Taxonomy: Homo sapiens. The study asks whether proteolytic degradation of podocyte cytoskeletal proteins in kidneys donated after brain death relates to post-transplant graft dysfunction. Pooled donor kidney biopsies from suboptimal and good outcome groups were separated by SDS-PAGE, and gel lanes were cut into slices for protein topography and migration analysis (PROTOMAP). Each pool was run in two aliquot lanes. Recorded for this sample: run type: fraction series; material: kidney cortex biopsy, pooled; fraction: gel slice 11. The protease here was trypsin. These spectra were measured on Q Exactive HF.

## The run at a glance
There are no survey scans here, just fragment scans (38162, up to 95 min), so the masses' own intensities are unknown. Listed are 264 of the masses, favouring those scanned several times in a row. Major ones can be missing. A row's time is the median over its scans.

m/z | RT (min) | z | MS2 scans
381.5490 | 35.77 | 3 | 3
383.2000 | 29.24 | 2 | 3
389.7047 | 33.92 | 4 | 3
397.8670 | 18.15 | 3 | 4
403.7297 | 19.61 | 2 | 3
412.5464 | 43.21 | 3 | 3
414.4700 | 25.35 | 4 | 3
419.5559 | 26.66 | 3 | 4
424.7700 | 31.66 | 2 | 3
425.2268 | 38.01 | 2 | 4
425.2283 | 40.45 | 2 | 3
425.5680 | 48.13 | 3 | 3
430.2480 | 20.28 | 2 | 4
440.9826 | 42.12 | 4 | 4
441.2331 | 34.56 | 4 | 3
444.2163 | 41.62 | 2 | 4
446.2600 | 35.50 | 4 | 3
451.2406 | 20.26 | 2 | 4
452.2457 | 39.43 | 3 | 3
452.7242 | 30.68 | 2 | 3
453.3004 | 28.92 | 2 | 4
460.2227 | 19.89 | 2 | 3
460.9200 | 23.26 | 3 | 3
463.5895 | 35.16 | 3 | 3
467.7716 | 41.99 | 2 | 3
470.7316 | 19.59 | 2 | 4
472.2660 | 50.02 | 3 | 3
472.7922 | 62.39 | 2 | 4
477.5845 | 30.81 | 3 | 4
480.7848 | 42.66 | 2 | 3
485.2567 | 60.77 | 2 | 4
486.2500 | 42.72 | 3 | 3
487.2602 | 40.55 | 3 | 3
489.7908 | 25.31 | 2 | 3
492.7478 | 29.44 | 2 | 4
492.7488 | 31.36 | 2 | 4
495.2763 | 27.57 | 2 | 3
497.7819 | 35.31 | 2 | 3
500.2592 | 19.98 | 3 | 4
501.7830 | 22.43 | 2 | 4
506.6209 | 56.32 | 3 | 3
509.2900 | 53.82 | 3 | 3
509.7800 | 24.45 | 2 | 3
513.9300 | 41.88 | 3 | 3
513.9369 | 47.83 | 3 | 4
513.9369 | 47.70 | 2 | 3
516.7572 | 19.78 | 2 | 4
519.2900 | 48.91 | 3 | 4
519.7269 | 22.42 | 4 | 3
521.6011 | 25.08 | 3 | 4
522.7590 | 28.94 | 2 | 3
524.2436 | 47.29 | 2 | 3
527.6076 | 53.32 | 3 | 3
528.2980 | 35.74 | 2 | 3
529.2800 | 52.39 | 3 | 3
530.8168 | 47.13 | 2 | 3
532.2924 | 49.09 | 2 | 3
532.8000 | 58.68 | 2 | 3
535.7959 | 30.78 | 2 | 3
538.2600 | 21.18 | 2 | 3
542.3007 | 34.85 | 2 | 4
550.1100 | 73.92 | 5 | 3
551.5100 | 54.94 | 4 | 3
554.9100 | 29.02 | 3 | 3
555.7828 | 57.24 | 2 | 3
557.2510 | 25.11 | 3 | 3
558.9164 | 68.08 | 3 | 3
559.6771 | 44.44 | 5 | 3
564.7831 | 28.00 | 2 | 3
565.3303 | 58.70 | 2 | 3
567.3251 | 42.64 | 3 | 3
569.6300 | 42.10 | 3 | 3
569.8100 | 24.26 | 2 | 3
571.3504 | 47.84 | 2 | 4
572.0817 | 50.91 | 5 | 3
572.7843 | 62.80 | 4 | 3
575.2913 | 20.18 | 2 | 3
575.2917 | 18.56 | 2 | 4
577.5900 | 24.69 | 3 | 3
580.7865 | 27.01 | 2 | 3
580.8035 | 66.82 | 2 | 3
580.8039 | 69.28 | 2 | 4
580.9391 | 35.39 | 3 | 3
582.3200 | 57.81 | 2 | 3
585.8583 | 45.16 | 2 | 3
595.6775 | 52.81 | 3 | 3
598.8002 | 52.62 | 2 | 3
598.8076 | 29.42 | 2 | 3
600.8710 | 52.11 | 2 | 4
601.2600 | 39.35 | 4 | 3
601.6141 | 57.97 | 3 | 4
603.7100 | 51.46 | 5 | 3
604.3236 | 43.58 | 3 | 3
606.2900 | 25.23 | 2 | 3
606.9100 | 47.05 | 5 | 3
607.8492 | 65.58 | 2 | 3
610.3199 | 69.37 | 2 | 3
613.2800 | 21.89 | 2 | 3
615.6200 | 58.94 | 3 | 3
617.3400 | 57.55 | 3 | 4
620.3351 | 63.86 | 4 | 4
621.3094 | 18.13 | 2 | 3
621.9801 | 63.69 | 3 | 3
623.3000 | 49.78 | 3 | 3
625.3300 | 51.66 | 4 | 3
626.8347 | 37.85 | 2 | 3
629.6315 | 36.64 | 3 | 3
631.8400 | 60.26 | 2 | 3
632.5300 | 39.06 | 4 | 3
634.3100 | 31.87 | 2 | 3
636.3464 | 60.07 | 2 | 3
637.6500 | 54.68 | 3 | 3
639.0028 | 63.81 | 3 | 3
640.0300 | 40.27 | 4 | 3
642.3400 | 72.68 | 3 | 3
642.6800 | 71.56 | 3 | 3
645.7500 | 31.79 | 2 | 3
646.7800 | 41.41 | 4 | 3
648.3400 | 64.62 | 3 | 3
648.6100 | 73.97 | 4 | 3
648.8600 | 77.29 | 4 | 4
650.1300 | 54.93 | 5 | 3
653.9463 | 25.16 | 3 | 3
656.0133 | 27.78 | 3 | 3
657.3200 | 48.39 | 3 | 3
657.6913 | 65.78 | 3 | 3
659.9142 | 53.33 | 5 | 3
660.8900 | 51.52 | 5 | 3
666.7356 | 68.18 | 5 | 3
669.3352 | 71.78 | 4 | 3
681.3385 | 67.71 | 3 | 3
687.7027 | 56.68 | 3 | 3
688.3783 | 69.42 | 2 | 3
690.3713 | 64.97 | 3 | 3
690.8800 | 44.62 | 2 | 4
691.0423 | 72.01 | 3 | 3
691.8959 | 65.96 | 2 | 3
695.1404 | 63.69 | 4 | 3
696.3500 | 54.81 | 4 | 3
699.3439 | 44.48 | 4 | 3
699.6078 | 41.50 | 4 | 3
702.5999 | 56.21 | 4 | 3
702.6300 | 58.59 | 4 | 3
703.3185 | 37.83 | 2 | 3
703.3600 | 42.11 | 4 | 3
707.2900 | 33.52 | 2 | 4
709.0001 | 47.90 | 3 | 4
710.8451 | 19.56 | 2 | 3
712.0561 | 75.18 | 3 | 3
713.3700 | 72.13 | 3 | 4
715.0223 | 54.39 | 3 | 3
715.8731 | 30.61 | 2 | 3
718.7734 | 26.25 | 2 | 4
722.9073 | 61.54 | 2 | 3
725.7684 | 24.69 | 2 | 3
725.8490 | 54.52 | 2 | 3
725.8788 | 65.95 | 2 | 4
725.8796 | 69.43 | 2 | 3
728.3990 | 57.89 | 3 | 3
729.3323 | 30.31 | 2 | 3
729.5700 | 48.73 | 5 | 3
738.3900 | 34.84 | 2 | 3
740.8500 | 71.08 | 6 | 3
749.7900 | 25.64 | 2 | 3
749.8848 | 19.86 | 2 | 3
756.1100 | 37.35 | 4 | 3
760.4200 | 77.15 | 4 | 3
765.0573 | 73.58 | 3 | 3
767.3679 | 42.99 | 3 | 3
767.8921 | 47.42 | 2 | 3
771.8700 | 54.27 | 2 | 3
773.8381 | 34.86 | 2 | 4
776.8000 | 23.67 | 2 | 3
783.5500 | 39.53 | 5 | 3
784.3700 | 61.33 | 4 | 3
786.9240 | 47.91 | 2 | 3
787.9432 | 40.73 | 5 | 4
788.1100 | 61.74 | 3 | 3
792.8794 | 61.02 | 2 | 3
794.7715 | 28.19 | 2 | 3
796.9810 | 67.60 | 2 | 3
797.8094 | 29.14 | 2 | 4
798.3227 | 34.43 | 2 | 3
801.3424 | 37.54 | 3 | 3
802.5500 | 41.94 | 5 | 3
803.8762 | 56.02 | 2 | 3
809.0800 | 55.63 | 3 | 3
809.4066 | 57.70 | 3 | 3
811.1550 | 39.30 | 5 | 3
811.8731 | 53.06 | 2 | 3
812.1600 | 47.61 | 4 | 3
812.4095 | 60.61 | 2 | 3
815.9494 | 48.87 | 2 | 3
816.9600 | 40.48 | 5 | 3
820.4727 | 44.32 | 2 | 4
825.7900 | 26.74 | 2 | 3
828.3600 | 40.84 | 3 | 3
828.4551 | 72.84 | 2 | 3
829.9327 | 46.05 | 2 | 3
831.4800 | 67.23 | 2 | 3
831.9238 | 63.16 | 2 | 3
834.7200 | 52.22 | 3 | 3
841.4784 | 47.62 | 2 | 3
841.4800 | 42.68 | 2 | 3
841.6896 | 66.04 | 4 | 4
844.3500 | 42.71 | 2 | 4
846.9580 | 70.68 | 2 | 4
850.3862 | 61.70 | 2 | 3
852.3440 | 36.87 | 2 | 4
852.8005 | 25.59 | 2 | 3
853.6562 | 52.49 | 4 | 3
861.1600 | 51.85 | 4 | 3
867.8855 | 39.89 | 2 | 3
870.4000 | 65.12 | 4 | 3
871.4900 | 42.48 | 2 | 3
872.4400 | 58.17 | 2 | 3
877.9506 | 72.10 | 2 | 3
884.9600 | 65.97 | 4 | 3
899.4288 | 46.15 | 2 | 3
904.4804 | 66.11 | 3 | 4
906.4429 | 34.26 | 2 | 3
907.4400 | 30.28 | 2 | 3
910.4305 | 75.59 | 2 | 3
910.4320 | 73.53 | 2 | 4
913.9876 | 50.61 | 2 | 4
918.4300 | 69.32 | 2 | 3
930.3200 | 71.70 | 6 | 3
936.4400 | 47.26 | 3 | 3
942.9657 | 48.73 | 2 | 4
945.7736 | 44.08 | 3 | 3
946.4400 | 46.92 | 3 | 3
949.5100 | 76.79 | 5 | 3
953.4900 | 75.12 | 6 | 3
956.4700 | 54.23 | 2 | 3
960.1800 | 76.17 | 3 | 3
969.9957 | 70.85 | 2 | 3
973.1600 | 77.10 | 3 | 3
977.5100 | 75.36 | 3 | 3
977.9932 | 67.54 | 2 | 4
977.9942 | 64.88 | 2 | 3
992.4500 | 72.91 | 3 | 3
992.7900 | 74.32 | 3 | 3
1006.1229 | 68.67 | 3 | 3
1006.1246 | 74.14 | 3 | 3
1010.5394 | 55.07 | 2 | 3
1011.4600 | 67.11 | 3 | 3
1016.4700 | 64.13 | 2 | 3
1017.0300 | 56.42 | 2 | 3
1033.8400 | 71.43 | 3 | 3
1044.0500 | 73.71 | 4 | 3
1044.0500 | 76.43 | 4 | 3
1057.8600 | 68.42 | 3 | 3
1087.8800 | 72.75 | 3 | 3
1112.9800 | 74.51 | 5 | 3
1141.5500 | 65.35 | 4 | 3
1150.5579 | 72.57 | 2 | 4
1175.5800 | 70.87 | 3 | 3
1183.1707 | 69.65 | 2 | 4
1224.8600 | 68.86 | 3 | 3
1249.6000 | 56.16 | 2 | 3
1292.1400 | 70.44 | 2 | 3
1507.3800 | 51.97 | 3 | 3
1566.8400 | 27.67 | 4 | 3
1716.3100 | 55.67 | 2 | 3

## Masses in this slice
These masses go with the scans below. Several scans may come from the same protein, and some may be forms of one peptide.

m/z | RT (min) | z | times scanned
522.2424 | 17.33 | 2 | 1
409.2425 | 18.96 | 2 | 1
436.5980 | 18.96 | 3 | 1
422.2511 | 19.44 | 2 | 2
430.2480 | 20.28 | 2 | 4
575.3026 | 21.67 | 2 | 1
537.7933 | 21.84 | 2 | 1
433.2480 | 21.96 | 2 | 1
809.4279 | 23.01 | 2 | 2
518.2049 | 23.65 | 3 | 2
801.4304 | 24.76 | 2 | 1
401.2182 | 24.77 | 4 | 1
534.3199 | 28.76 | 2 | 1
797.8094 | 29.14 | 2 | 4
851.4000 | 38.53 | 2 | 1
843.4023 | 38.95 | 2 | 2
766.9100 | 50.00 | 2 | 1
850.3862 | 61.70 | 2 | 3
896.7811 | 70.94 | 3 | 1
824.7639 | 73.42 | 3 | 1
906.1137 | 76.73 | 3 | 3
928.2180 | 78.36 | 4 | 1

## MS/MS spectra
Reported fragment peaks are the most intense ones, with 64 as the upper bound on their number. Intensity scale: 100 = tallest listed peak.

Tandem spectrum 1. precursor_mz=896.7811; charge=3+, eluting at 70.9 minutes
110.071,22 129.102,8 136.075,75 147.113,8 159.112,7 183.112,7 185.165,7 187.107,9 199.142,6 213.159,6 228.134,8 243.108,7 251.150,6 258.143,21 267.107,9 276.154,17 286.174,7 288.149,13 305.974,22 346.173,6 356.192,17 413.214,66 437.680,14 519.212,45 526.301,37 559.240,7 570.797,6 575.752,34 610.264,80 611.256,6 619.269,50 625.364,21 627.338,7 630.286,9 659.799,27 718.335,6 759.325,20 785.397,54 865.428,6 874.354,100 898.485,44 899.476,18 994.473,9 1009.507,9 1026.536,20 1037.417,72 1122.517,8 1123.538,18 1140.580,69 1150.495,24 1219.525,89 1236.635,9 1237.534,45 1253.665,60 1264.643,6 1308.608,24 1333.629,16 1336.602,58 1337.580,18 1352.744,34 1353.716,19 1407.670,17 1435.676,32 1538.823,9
Annotation: 874.354 b7, 1219.525 b10-H2O, 610.264 b10-H2O++, 136.075 imm. Y, 1037.417 b8, 1140.580 y9, 413.214 y3, 1253.665 y10, 1336.602 b11, 785.397 y6, 619.269 b10++, 519.212 b8++, 1237.534 b10, 898.485 y7, 526.301 y4, 575.752 b9++, 1352.744 y11, 1435.676 b12, 659.799 b11-H2O++, 1150.495 b9, 1308.608 a11, 110.071 imm. H, 625.364 y5, 258.143 y2-H2O, 759.325 b6, 1026.536 y8, 899.476 y15-NH3++, 1123.538 y9-NH3, 356.192 internal LNQ, 276.154 y2, 1407.670 a12, 437.680 b7++, 288.149 b2, 267.107 internal HE, 1538.823 y13, 187.107 internal SV, 630.286 b5, 1009.507 y8-NH3, 1236.635 y10-NH3, 228.134 internal LN, 129.102 y1-H2O, 147.113 y1, 185.165 internal VL-CO, 627.338 y10++, 243.108 internal NQ, 159.112 internal SV-CO, 559.240 b4, 286.174 internal SVV, 718.335 b12++, 570.797 y9++, 213.159 internal VL, 199.142 internal VV, 251.150 internal LH
Top candidate: RMPC[+71.0371]AEDYLSVVLNQLC[+57.0215]VLHEK (70%) or anything else (30%)

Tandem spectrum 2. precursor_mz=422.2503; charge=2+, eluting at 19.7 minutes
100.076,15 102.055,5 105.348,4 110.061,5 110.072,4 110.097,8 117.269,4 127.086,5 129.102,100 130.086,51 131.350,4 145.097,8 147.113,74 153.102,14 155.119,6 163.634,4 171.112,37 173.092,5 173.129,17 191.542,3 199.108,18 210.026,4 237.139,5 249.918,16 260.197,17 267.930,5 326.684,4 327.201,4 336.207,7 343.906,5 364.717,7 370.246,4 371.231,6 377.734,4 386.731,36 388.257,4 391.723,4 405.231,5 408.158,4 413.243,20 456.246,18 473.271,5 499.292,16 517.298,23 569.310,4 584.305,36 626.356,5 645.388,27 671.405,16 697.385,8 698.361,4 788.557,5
Annotation: no ion series assigned
Top candidate: unidentified

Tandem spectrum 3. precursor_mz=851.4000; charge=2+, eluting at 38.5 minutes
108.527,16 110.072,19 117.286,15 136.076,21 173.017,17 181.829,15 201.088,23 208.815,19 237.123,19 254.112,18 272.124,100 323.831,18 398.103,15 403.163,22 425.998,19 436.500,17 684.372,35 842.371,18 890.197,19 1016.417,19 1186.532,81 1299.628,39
Annotation: 272.124 b3, 1186.532 y11, 1299.628 y12, 684.372 y6, 201.088 b2, 403.163 b4, 110.072 imm. H, 254.112 b3-H2O
Top candidate: [+42.0106]-SAAMLGNSEDHTALSR (35%) or anything else (65%)

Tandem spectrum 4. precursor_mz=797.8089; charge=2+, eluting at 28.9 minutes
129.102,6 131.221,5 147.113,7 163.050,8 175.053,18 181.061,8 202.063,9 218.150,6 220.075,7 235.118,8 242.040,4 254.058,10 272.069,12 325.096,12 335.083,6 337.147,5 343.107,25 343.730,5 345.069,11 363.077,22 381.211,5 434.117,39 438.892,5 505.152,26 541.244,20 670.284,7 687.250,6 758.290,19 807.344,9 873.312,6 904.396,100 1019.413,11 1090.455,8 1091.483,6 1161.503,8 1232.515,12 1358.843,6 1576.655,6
Annotation: 904.396 y7, 434.117 b3, 505.152 b4, 363.077 b2, 541.244 y4, 758.290 internal PHEC[+57.0215]YA, 175.053 a1, 1232.515 y11, 345.069 b2-H2O, 1019.413 y8, 807.344 y6, 1161.503 y10, 1090.455 y9, 235.118 internal PH, 670.284 y5, 147.113 y1, 687.250 internal PHEC[+57.0215]Y, 335.083 a2, 129.102 y1-H2O, 218.150 y2, 381.211 y3
Top candidate: [+42.0106]-C[+57.0215]C[+57.0215]AAADPHEC[+57.0215]YAK (90%)

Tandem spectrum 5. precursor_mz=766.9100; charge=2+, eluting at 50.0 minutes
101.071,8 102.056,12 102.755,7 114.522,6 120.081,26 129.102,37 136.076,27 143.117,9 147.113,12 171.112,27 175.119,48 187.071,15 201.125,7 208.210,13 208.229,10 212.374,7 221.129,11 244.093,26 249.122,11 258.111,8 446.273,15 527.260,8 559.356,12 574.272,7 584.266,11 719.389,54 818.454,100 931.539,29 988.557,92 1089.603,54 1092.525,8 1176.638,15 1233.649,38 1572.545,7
Annotation: 818.454 y7, 988.557 y9, 1089.603 y10, 719.389 y6, 175.119 y1, 931.539 y8, 171.112 b2, 244.093 internal GEG, 1176.638 y11, 187.071 internal GE, 446.273 y4, 102.056 imm. E, 559.356 y5, 584.266 b7-H2O, 143.117 a2, 201.125 internal TV
Top candidate: IGEGSTGIVC[+57.0215]IATVR (99%)

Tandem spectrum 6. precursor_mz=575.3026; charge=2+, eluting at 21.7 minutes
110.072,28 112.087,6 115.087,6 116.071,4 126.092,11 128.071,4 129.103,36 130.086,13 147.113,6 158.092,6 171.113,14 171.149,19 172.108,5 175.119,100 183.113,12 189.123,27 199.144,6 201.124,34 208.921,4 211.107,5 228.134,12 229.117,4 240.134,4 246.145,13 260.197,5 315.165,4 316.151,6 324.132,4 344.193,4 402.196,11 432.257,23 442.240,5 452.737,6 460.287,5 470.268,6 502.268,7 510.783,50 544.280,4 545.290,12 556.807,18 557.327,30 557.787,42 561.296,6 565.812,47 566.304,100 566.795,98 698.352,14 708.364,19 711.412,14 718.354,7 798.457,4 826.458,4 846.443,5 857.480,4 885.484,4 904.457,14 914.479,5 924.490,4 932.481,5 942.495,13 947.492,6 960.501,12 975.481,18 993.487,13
Annotation: 175.119 y1, 566.304 parent-H2O++, 566.795 parent-NH3++, 510.783 y8++, 201.124 a2, 432.257 y3, 708.364 y5, 975.481 b8, 904.457 y7-NH3, 502.268 y8-NH3++, 718.354 b6, 158.092 y1-NH3, 112.087 imm. R-NH3, 947.492 a8, 452.737 y7-NH3++, 561.296 y4, 211.107 b2-H2O, 846.443 b7, 442.240 b4, 229.117 b2, 544.280 y4-NH3
Top candidate: EVGRFEKER (99%)

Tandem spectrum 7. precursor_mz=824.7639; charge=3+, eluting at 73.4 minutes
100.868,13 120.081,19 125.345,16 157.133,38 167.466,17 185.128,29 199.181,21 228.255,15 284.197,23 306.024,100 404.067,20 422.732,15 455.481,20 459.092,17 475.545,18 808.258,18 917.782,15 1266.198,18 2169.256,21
Annotation: no ion series assigned
Top candidate: no confident match

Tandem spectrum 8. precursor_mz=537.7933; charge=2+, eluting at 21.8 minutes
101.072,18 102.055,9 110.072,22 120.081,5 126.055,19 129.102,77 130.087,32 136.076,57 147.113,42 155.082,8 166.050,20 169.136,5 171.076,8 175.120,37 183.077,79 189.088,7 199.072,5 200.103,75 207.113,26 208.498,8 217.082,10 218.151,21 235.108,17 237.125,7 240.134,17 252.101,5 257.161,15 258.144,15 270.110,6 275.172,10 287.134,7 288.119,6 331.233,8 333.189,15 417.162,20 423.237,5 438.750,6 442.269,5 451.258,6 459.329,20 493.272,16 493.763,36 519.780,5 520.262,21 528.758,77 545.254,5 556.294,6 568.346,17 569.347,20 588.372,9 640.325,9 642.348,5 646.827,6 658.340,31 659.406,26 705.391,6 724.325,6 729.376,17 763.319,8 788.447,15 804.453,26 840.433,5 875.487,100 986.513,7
Annotation: 875.487 y8, 183.077 b2-NH3, 129.102 y1-H2O, 200.103 b2, 147.113 y1, 493.763 y9-NH3++, 130.087 y1-NH3, 659.406 y6, 218.151 y2, 459.329 y4, 417.162 internal SEAE, 101.072 imm. Q, 493.272 y9-H2O++, 788.447 y7, 102.055 imm. E, 588.372 y5, 331.233 y3, 986.513 y9-NH3, 287.134 b3, 288.119 internal SEA, 270.110 b3-NH3, 442.269 internal AEKL
Top candidate: AQSEAEKLAK (99%)

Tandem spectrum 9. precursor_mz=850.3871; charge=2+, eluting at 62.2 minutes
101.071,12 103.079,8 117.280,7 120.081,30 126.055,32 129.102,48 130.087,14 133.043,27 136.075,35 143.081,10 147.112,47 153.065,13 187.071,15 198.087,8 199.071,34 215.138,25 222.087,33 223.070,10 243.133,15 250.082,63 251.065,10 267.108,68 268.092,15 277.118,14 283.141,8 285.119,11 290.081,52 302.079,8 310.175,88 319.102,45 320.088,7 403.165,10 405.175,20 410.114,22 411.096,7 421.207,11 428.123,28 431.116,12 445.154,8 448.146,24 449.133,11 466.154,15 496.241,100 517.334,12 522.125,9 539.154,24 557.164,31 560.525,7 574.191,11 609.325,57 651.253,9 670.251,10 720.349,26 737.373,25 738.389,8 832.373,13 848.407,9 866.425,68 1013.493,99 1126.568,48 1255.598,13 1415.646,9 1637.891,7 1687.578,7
Annotation: 496.241 y4, 1013.493 y8, 310.175 y2, 866.425 y7, 267.108 b2-H2O, 609.325 y5, 290.081 internal C[+57.0215]E, 1126.568 y9, 129.102 y1-H2O, 147.112 y1, 136.075 imm. Y, 557.164 b4-NH3, 120.081 imm. F, 428.123 b3-NH3, 133.043 imm. C(cam), 720.349 y6-NH3, 737.373 y6, 215.138 internal EL-CO, 405.175 internal FEQ, 268.092 b2-NH3, 187.071 internal GE, 243.133 internal EL, 130.087 y1-NH3, 277.118 internal FE, 101.071 imm. Q, 574.191 b4, 421.207 y3-H2O, 285.119 b2, 403.165 internal C[+57.0215]EL, 670.251 b5-NH3, 143.081 a1, 848.407 y7-H2O, 1415.646 y11, 445.154 b3
Top candidate: [+42.0106]-QNC[+57.0215]ELFEQLGEYK (25%) or anything else (75%)

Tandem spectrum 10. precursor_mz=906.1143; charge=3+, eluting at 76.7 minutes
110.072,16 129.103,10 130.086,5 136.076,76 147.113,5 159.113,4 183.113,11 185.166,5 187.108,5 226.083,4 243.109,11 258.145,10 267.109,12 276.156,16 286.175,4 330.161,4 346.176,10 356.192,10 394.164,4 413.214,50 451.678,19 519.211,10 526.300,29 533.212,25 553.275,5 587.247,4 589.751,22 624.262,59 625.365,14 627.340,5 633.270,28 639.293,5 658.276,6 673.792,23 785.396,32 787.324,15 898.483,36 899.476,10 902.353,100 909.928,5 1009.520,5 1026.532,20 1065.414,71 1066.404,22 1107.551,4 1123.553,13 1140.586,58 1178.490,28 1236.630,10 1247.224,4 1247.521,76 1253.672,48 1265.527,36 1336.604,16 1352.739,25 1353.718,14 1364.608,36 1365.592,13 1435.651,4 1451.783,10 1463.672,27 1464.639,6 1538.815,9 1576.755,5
Annotation: 902.353 b7, 1247.521 b10-H2O, 136.076 imm. Y, 1065.414 b8, 624.262 b10-H2O++, 1140.586 y9, 413.214 y3, 1253.672 y10, 1364.608 b11, 898.483 y7, 1265.527 b10, 785.396 y6, 526.300 y4, 633.270 b10++, 1178.490 b9, 1463.672 b12, 533.212 b8++, 1352.739 y11, 673.792 b11-H2O++, 589.751 b9++, 1026.532 y8, 451.678 b7++, 276.156 y2, 1336.604 a11, 110.072 imm. H, 787.324 b6, 625.365 y5, 1123.553 y9-NH3, 267.109 internal HE, 243.109 internal NQ, 356.192 internal LNQ, 258.145 y2-H2O, 899.476 y15-NH3++, 1451.783 y12, 1236.630 y10-NH3, 129.103 y1-H2O, 1538.815 y13, 658.276 b5, 187.108 internal SV, 1009.520 y8-NH3, 909.928 b15++, 627.340 y10++, 1576.755 b13, 130.086 y1-NH3, 147.113 y1, 330.161 b2, 286.175 internal SVV, 159.113 internal SV-CO, 394.164 b6++, 587.247 b4
Top candidate: [+42.0106]-RMPC[+57.0215]AEDYLSVVLNQLC[+57.0215]VLHEK (65%) or anything else (35%)

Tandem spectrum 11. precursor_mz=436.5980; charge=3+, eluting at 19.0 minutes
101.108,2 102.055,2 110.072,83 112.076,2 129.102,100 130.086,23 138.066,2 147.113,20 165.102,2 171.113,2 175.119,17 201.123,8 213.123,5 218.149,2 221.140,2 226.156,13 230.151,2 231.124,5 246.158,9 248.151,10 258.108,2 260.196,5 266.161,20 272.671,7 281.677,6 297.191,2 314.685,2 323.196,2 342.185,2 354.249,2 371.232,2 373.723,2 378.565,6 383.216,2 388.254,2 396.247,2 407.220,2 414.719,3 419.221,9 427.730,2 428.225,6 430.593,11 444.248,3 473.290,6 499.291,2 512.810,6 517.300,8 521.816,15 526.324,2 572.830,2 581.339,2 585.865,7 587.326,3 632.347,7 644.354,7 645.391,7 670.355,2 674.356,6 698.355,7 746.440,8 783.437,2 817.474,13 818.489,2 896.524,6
Annotation: 129.102 y1-H2O, 110.072 imm. H, 130.086 y1-NH3, 266.161 b2, 147.113 y1, 521.816 y9++, 226.156 internal KP, 817.474 y7, 430.593 parent-H2O+++, 248.151 b2-H2O, 246.158 b4++, 517.300 y4, 746.440 y6, 272.671 b5-H2O++, 645.391 y5, 585.865 y10++, 473.290 y8++, 281.677 b5++, 512.810 y9-H2O++, 260.196 y2, 499.291 y4-H2O, 102.055 imm. E, 297.191 internal PKA, 373.723 y6++, 258.108 internal EQ, 314.685 y5-NH3++, 396.247 b7++, 388.254 y3, 101.108 imm. K, 230.151 internal TK, 581.339 b10++, 354.249 internal KPK, 572.830 b10-NH3++, 371.232 y3-NH3, 323.196 y5++
Top candidate: HKPKATKEQLK (99%)

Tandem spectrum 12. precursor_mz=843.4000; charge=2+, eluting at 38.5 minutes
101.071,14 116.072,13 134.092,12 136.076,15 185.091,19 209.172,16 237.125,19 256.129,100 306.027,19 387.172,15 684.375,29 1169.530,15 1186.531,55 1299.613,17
Annotation: 256.129 b3, 1186.531 y11, 684.375 y6, 185.091 b2, 1299.613 y12, 387.172 b4, 1169.530 y11-NH3
Top candidate: [+26.0157]-SAAMLGNSEDHTALSR (40%) or anything else (60%)

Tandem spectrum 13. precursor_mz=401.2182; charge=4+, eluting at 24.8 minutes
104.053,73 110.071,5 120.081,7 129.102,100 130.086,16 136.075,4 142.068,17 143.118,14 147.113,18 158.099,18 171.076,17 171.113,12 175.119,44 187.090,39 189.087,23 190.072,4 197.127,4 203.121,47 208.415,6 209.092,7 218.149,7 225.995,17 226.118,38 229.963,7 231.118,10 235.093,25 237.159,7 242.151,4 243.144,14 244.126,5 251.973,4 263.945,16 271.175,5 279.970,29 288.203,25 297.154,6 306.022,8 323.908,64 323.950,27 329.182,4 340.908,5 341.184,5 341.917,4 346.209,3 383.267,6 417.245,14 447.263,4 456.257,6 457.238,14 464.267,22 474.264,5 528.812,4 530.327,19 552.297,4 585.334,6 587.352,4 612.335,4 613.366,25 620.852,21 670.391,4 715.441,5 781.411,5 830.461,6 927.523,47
Annotation: 129.102 y1-H2O, 104.053 imm. M, 927.523 y8, 235.093 a2, 464.267 y8++, 620.852 y11++, 147.113 y1, 130.086 y1-NH3, 457.238 y4-NH3, 218.149 y2, 830.461 y7, 585.334 y10++, 456.257 y4-H2O, 715.441 y6, 474.264 y4, 341.184 internal KPD, 587.352 y5, 612.335 y11-NH3++, 329.182 y3-NH3, 670.391 y12++, 447.263 y12+++, 346.209 y3
Top candidate: MMVANKPDKIQQAK (99%)

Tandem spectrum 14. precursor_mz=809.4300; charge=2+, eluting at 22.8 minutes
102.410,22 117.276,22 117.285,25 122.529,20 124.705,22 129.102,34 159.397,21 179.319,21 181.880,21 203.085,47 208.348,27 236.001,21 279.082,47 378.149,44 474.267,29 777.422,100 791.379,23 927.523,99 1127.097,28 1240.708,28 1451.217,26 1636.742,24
Annotation: 777.422 parent-CH4SO++, 927.523 y8, 279.082 b2, 378.149 b3, 129.102 y1-H2O, 474.267 y4, 1240.708 y11
Top candidate: M[+15.9949]MVANKPDKIQQAK (55%) or MM[+15.9949]VANKPDKIQQAK (35%)

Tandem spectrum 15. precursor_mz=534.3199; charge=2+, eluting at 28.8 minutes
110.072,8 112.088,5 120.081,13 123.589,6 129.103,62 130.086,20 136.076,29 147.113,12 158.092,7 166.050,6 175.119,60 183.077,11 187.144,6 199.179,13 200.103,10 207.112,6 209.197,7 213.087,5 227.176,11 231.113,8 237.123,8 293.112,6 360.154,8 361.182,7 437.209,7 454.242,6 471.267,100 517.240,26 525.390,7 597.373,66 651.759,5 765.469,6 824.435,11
Annotation: 471.267 y4, 597.373 b5, 175.119 y1, 199.179 a2, 227.176 b2, 824.435 y7-NH3, 200.103 internal AQ, 158.092 y1-NH3, 765.469 b7, 454.242 y4-NH3, 112.088 imm. R-NH3, 213.087 internal DP
Top candidate: LLVRDPAQR (70%) or anything else (30%)

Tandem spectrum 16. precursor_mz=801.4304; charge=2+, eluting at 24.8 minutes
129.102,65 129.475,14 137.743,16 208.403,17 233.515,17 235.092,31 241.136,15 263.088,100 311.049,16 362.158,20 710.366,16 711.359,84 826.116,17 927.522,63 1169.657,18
Annotation: 263.088 b2, 129.102 y1-H2O, 927.522 y8, 235.092 a2, 362.158 b3, 1169.657 y10
Top candidate: MMVANKPDKIQQAK (90%)

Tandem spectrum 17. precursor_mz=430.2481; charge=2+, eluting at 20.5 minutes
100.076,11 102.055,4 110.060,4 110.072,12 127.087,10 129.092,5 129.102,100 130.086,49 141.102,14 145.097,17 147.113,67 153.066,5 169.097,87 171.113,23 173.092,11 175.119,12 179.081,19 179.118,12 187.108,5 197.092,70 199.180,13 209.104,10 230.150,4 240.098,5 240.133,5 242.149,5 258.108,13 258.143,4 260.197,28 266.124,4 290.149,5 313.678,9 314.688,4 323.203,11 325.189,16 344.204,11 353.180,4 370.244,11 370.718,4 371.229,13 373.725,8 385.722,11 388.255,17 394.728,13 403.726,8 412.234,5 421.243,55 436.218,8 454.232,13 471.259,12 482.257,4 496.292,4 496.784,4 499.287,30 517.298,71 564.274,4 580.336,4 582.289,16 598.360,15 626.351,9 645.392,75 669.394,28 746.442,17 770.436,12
Relative to scan 11, this peptide measures about 448.29 Da lighter. Recurring here: scan 11's y1, y2, y3, y4, y5, y5++, y6 and y6++.
Annotation: 129.102 y1-H2O, 645.392 y5, 517.298 y4, 197.092 b2-H2O, 147.113 y1, 421.243 parent-H2O++, 130.086 y1-NH3, 499.287 y4-H2O, 260.197 y2, 388.255 y3, 746.442 y6, 325.189 b3-H2O, 582.289 b5-H2O, 454.232 b4-H2O, 258.108 internal EQ, 371.229 y3-NH3, 370.244 y3-H2O, 323.203 y5++, 373.725 y6++, 240.133 internal KE-H2O, 187.108 a2, 242.149 internal QL, 240.098 internal EQ-H2O, 258.143 internal KE, 314.688 y5-NH3++, 102.055 imm. E, 230.150 internal TK
Top candidate: [+42.0106]-ATKEQLK (90%)

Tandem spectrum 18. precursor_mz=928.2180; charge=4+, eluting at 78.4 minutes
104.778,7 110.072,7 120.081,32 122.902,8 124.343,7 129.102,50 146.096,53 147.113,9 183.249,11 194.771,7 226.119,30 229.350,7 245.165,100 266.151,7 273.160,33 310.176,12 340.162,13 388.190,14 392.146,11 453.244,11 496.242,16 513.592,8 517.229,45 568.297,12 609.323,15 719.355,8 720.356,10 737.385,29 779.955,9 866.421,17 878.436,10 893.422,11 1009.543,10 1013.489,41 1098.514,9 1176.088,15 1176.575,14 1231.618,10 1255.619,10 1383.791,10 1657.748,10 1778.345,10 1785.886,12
Annotation: 245.165 a2, 129.102 y1-H2O, 517.229 b4, 1013.489 y8, 273.160 b2, 120.081 imm. F, 226.119 internal PQ, 737.385 y6, 866.421 y7, 496.242 y4, 1176.088 y19++, 609.323 y5, 388.190 b3, 340.162 internal PQN, 310.176 y2, 568.297 internal PLVEE, 453.244 internal PQNL, 392.146 internal FDE, 893.422 y14++, 1657.748 y13, 1231.618 y20-H2O++, 1255.619 y10, 720.356 y6-NH3, 147.113 y1
Top candidate: [+26.0157]-VFDEFKPLVEEPQNLIKQNC[+57.0215]ELFEQLGEYK (40%) or anything else (60%)

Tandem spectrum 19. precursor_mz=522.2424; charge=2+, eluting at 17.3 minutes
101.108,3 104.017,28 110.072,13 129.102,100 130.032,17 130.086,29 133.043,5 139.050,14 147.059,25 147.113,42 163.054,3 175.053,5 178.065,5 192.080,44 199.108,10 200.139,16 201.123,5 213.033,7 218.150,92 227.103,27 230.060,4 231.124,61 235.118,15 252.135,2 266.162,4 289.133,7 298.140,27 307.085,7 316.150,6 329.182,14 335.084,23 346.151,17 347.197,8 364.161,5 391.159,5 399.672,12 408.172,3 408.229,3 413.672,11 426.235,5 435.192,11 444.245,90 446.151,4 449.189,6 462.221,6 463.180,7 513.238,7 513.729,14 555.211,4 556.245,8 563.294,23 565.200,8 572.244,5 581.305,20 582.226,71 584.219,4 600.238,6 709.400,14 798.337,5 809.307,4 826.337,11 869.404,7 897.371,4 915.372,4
Annotation: 129.102 y1-H2O, 218.150 y2, 444.245 y4, 582.226 b4-H2O, 147.113 y1, 130.086 y1-NH3, 227.103 internal PE, 298.140 internal PEA, 147.059 a1, 335.084 b2, 563.294 y5-H2O, 581.305 y5, 346.151 internal HPE-H2O, 200.139 y2-H2O, 235.118 internal HP, 513.729 parent-NH3++, 709.400 y6, 329.182 y3-H2O, 110.072 imm. H, 413.672 b6++, 826.337 b6, 199.108 internal PE-CO, 347.197 y3, 289.133 internal C[+57.0215]K, 513.238 parent-H2O++, 463.180 b3, 600.238 b4, 449.189 b7++, 798.337 a6, 364.161 internal HPE, 572.244 a4, 133.043 imm. C(cam), 426.235 y4-H2O, 201.123 y2-NH3, 809.307 b6-NH3, 897.371 b7, 266.162 internal KH, 446.151 b3-NH3, 101.108 imm. K
Top candidate: C[+71.0371]C[+57.0215]KHPEAK (90%)

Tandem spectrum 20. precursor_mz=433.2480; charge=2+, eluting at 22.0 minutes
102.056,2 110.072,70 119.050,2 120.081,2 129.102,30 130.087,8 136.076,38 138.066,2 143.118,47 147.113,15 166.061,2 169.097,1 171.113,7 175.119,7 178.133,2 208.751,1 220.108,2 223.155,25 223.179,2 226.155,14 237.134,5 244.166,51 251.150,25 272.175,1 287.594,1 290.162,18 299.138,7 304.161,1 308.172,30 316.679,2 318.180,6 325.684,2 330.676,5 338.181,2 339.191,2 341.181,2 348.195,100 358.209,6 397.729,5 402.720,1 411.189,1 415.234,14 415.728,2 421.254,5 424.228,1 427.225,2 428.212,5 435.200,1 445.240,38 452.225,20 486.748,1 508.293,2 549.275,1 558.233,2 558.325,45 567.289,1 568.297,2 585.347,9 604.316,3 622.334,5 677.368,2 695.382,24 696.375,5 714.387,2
Annotation: 348.195 y6++, 110.072 imm. H, 244.166 y2, 143.118 a2, 558.325 y5, 445.240 y4, 308.172 b3, 129.102 y1-H2O, 223.155 internal HI-CO, 251.150 internal HI, 695.382 y6, 452.225 internal HISN, 290.162 b3-H2O, 147.113 y1, 226.155 y2-H2O, 130.087 y1-NH3, 171.113 b2, 358.209 y3, 237.134 internal VH, 397.729 y7++, 622.334 b6, 421.254 b4, 428.212 y4-NH3, 604.316 b6-H2O, 341.181 y3-NH3, 339.191 y6-H2O++, 338.181 internal HIS, 677.368 y6-H2O, 508.293 b5, 427.225 y4-H2O
Top candidate: AVHISNPK (99%)

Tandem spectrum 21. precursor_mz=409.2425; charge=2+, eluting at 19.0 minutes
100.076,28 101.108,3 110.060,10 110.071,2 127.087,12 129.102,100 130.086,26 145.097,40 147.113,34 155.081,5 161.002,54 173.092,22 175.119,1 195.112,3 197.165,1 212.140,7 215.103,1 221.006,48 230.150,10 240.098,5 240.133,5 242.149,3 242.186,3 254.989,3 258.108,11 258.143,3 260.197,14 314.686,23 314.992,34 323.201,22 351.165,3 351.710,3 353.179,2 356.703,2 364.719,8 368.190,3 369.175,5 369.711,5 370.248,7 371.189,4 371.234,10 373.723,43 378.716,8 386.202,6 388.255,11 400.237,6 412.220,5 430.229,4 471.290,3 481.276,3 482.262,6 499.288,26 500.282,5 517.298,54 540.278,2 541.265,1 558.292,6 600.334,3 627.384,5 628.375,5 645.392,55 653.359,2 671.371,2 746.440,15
Against scan 17, this peptide measures about 42.01 Da lighter. Shared peaks include scan 17's y1, y2, y3, y4, y5, y5++, y6 and y6++.
Annotation: 129.102 y1-H2O, 645.392 y5, 517.298 y4, 373.723 y6++, 145.097 a2, 147.113 y1, 499.288 y4-H2O, 130.086 y1-NH3, 314.686 y5-NH3++, 323.201 y5++, 173.092 b2, 746.440 y6, 260.197 y2, 388.255 y3, 258.108 internal EQ, 230.150 internal TK, 364.719 y6-H2O++, 212.140 internal TK-H2O, 558.292 b5, 400.237 parent-H2O++, 386.202 internal KEQ, 240.098 internal EQ-H2O, 240.133 internal KE-H2O, 412.220 b4-H2O, 627.384 y5-H2O, 155.081 b2-H2O, 430.229 b4, 371.189 internal EQL, 242.149 internal QL, 368.190 internal KEQ-H2O, 242.186 y2-H2O, 258.143 internal KE, 101.108 imm. K, 671.371 b6, 653.359 b6-H2O, 353.179 internal EQL-H2O, 540.278 b5-H2O, 541.265 b5-NH3
Top candidate: ATKEQLK (99%)

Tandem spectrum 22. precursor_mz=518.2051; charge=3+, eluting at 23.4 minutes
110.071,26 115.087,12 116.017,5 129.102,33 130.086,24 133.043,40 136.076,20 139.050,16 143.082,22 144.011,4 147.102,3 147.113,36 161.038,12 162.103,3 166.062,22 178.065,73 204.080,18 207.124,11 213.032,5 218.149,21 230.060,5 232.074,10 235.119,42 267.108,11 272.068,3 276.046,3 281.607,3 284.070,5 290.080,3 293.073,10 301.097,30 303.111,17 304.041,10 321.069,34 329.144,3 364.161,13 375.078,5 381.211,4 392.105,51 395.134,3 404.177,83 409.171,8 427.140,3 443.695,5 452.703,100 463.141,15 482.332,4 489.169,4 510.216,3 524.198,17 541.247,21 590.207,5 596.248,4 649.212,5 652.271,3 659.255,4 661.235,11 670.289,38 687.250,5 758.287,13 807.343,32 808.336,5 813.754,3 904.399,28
Relative to scan 4, the neutral mass is about 42.01 Da lighter. Shared peaks include that scan's y1, y2, y3, y4, y5, y6 and y7. Moved by the same mass: that scan's b2 to 321.069, b3 to 392.105, b4 to 463.141.
Annotation: 452.703 y7++, 404.177 y6++, 392.105 b3, 235.119 internal PH, 133.043 a1, 670.289 y5, 147.113 y1, 321.069 b2, 129.102 y1-H2O, 807.343 y6, 904.399 y7, 110.071 imm. H, 130.086 y1-NH3, 143.082 internal AA, 218.149 y2, 541.247 y4, 136.076 imm. Y, 204.080 internal C[+57.0215]A-CO, 303.111 internal C[+57.0215]AA, 463.141 b4, 364.161 internal PHE, 115.087 internal AA-CO, 207.124 internal PH-CO, 267.108 internal HE, 293.073 a2, 232.074 internal C[+57.0215]A, 590.207 internal HEC[+57.0215]Y, 443.695 y7-H2O++, 649.212 b6, 381.211 y3, 652.271 y5-H2O, 272.068 internal EC[+57.0215]-H2O, 329.144 internal AAAD, 427.140 internal HEC[+57.0215], 290.080 internal EC[+57.0215], 510.216 y8++
Top candidate: C[+57.0215]C[+57.0215]AAADPHEC[+57.0215]YAK (99%)

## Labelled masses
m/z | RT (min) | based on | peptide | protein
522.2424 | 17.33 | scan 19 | C[+71.0371]C[+57.0215]KHPEAK | ALB
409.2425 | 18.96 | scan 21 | ATKEQLK | ALB
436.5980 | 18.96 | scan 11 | HKPKATKEQLK | ALB
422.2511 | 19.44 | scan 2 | no label | -
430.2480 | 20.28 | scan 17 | [+42.0106]-ATKEQLK | ALB
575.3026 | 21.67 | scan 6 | EVGRFEKER | SNX2
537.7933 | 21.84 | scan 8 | AQSEAEKLAK | MSN
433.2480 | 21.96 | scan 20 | AVHISNPK | FARSB
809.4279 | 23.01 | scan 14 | M[+15.9949]MVANKPDKIQQAK (site uncertain) | SNX2
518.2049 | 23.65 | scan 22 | C[+57.0215]C[+57.0215]AAADPHEC[+57.0215]YAK | ALB
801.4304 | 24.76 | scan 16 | MMVANKPDKIQQAK | SNX2
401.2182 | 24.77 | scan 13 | MMVANKPDKIQQAK | SNX2
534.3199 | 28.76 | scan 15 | LLVRDPAQR (uncertain) | PAK4, if the peptide is right
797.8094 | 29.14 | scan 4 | [+42.0106]-C[+57.0215]C[+57.0215]AAADPHEC[+57.0215]YAK | ALB
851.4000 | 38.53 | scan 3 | [+42.0106]-SAAMLGNSEDHTALSR (only a guess) | SNX2, if the peptide is right
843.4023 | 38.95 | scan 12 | [+26.0157]-SAAMLGNSEDHTALSR (only a guess) | SNX2, if the peptide is right
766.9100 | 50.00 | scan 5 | IGEGSTGIVC[+57.0215]IATVR | PAK4
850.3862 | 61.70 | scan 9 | [+42.0106]-QNC[+57.0215]ELFEQLGEYK (only a guess) | ALB, if the peptide is right
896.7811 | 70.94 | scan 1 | RMPC[+71.0371]AEDYLSVVLNQLC[+57.0215]VLHEK (uncertain) | ALB, if the peptide is right
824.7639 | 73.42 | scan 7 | no label | -
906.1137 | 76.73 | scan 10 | [+42.0106]-RMPC[+57.0215]AEDYLSVVLNQLC[+57.0215]VLHEK (uncertain) | ALB, if the peptide is right
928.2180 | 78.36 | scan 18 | [+26.0157]-VFDEFKPLVEEPQNLIKQNC[+57.0215]ELFEQLGEYK (only a guess) | ALB, if the peptide is right

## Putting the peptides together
- Scans 4, 11, 17, 19, 21 and 22: 4 peptides of Albumin (ALB, P02768). These scans cover residues 384-396, 461-468 and 559-569 of its 609 residues. Scans 1, 9, 10 and 18 may belong here too.
- Scans 6, 13, 14 and 16: 2 peptides of Sorting nexin-2 (SNX2, O60749). These scans cover residues 434-447 and 474-482 of its 519 residues. Scans 3 and 12 may belong here too.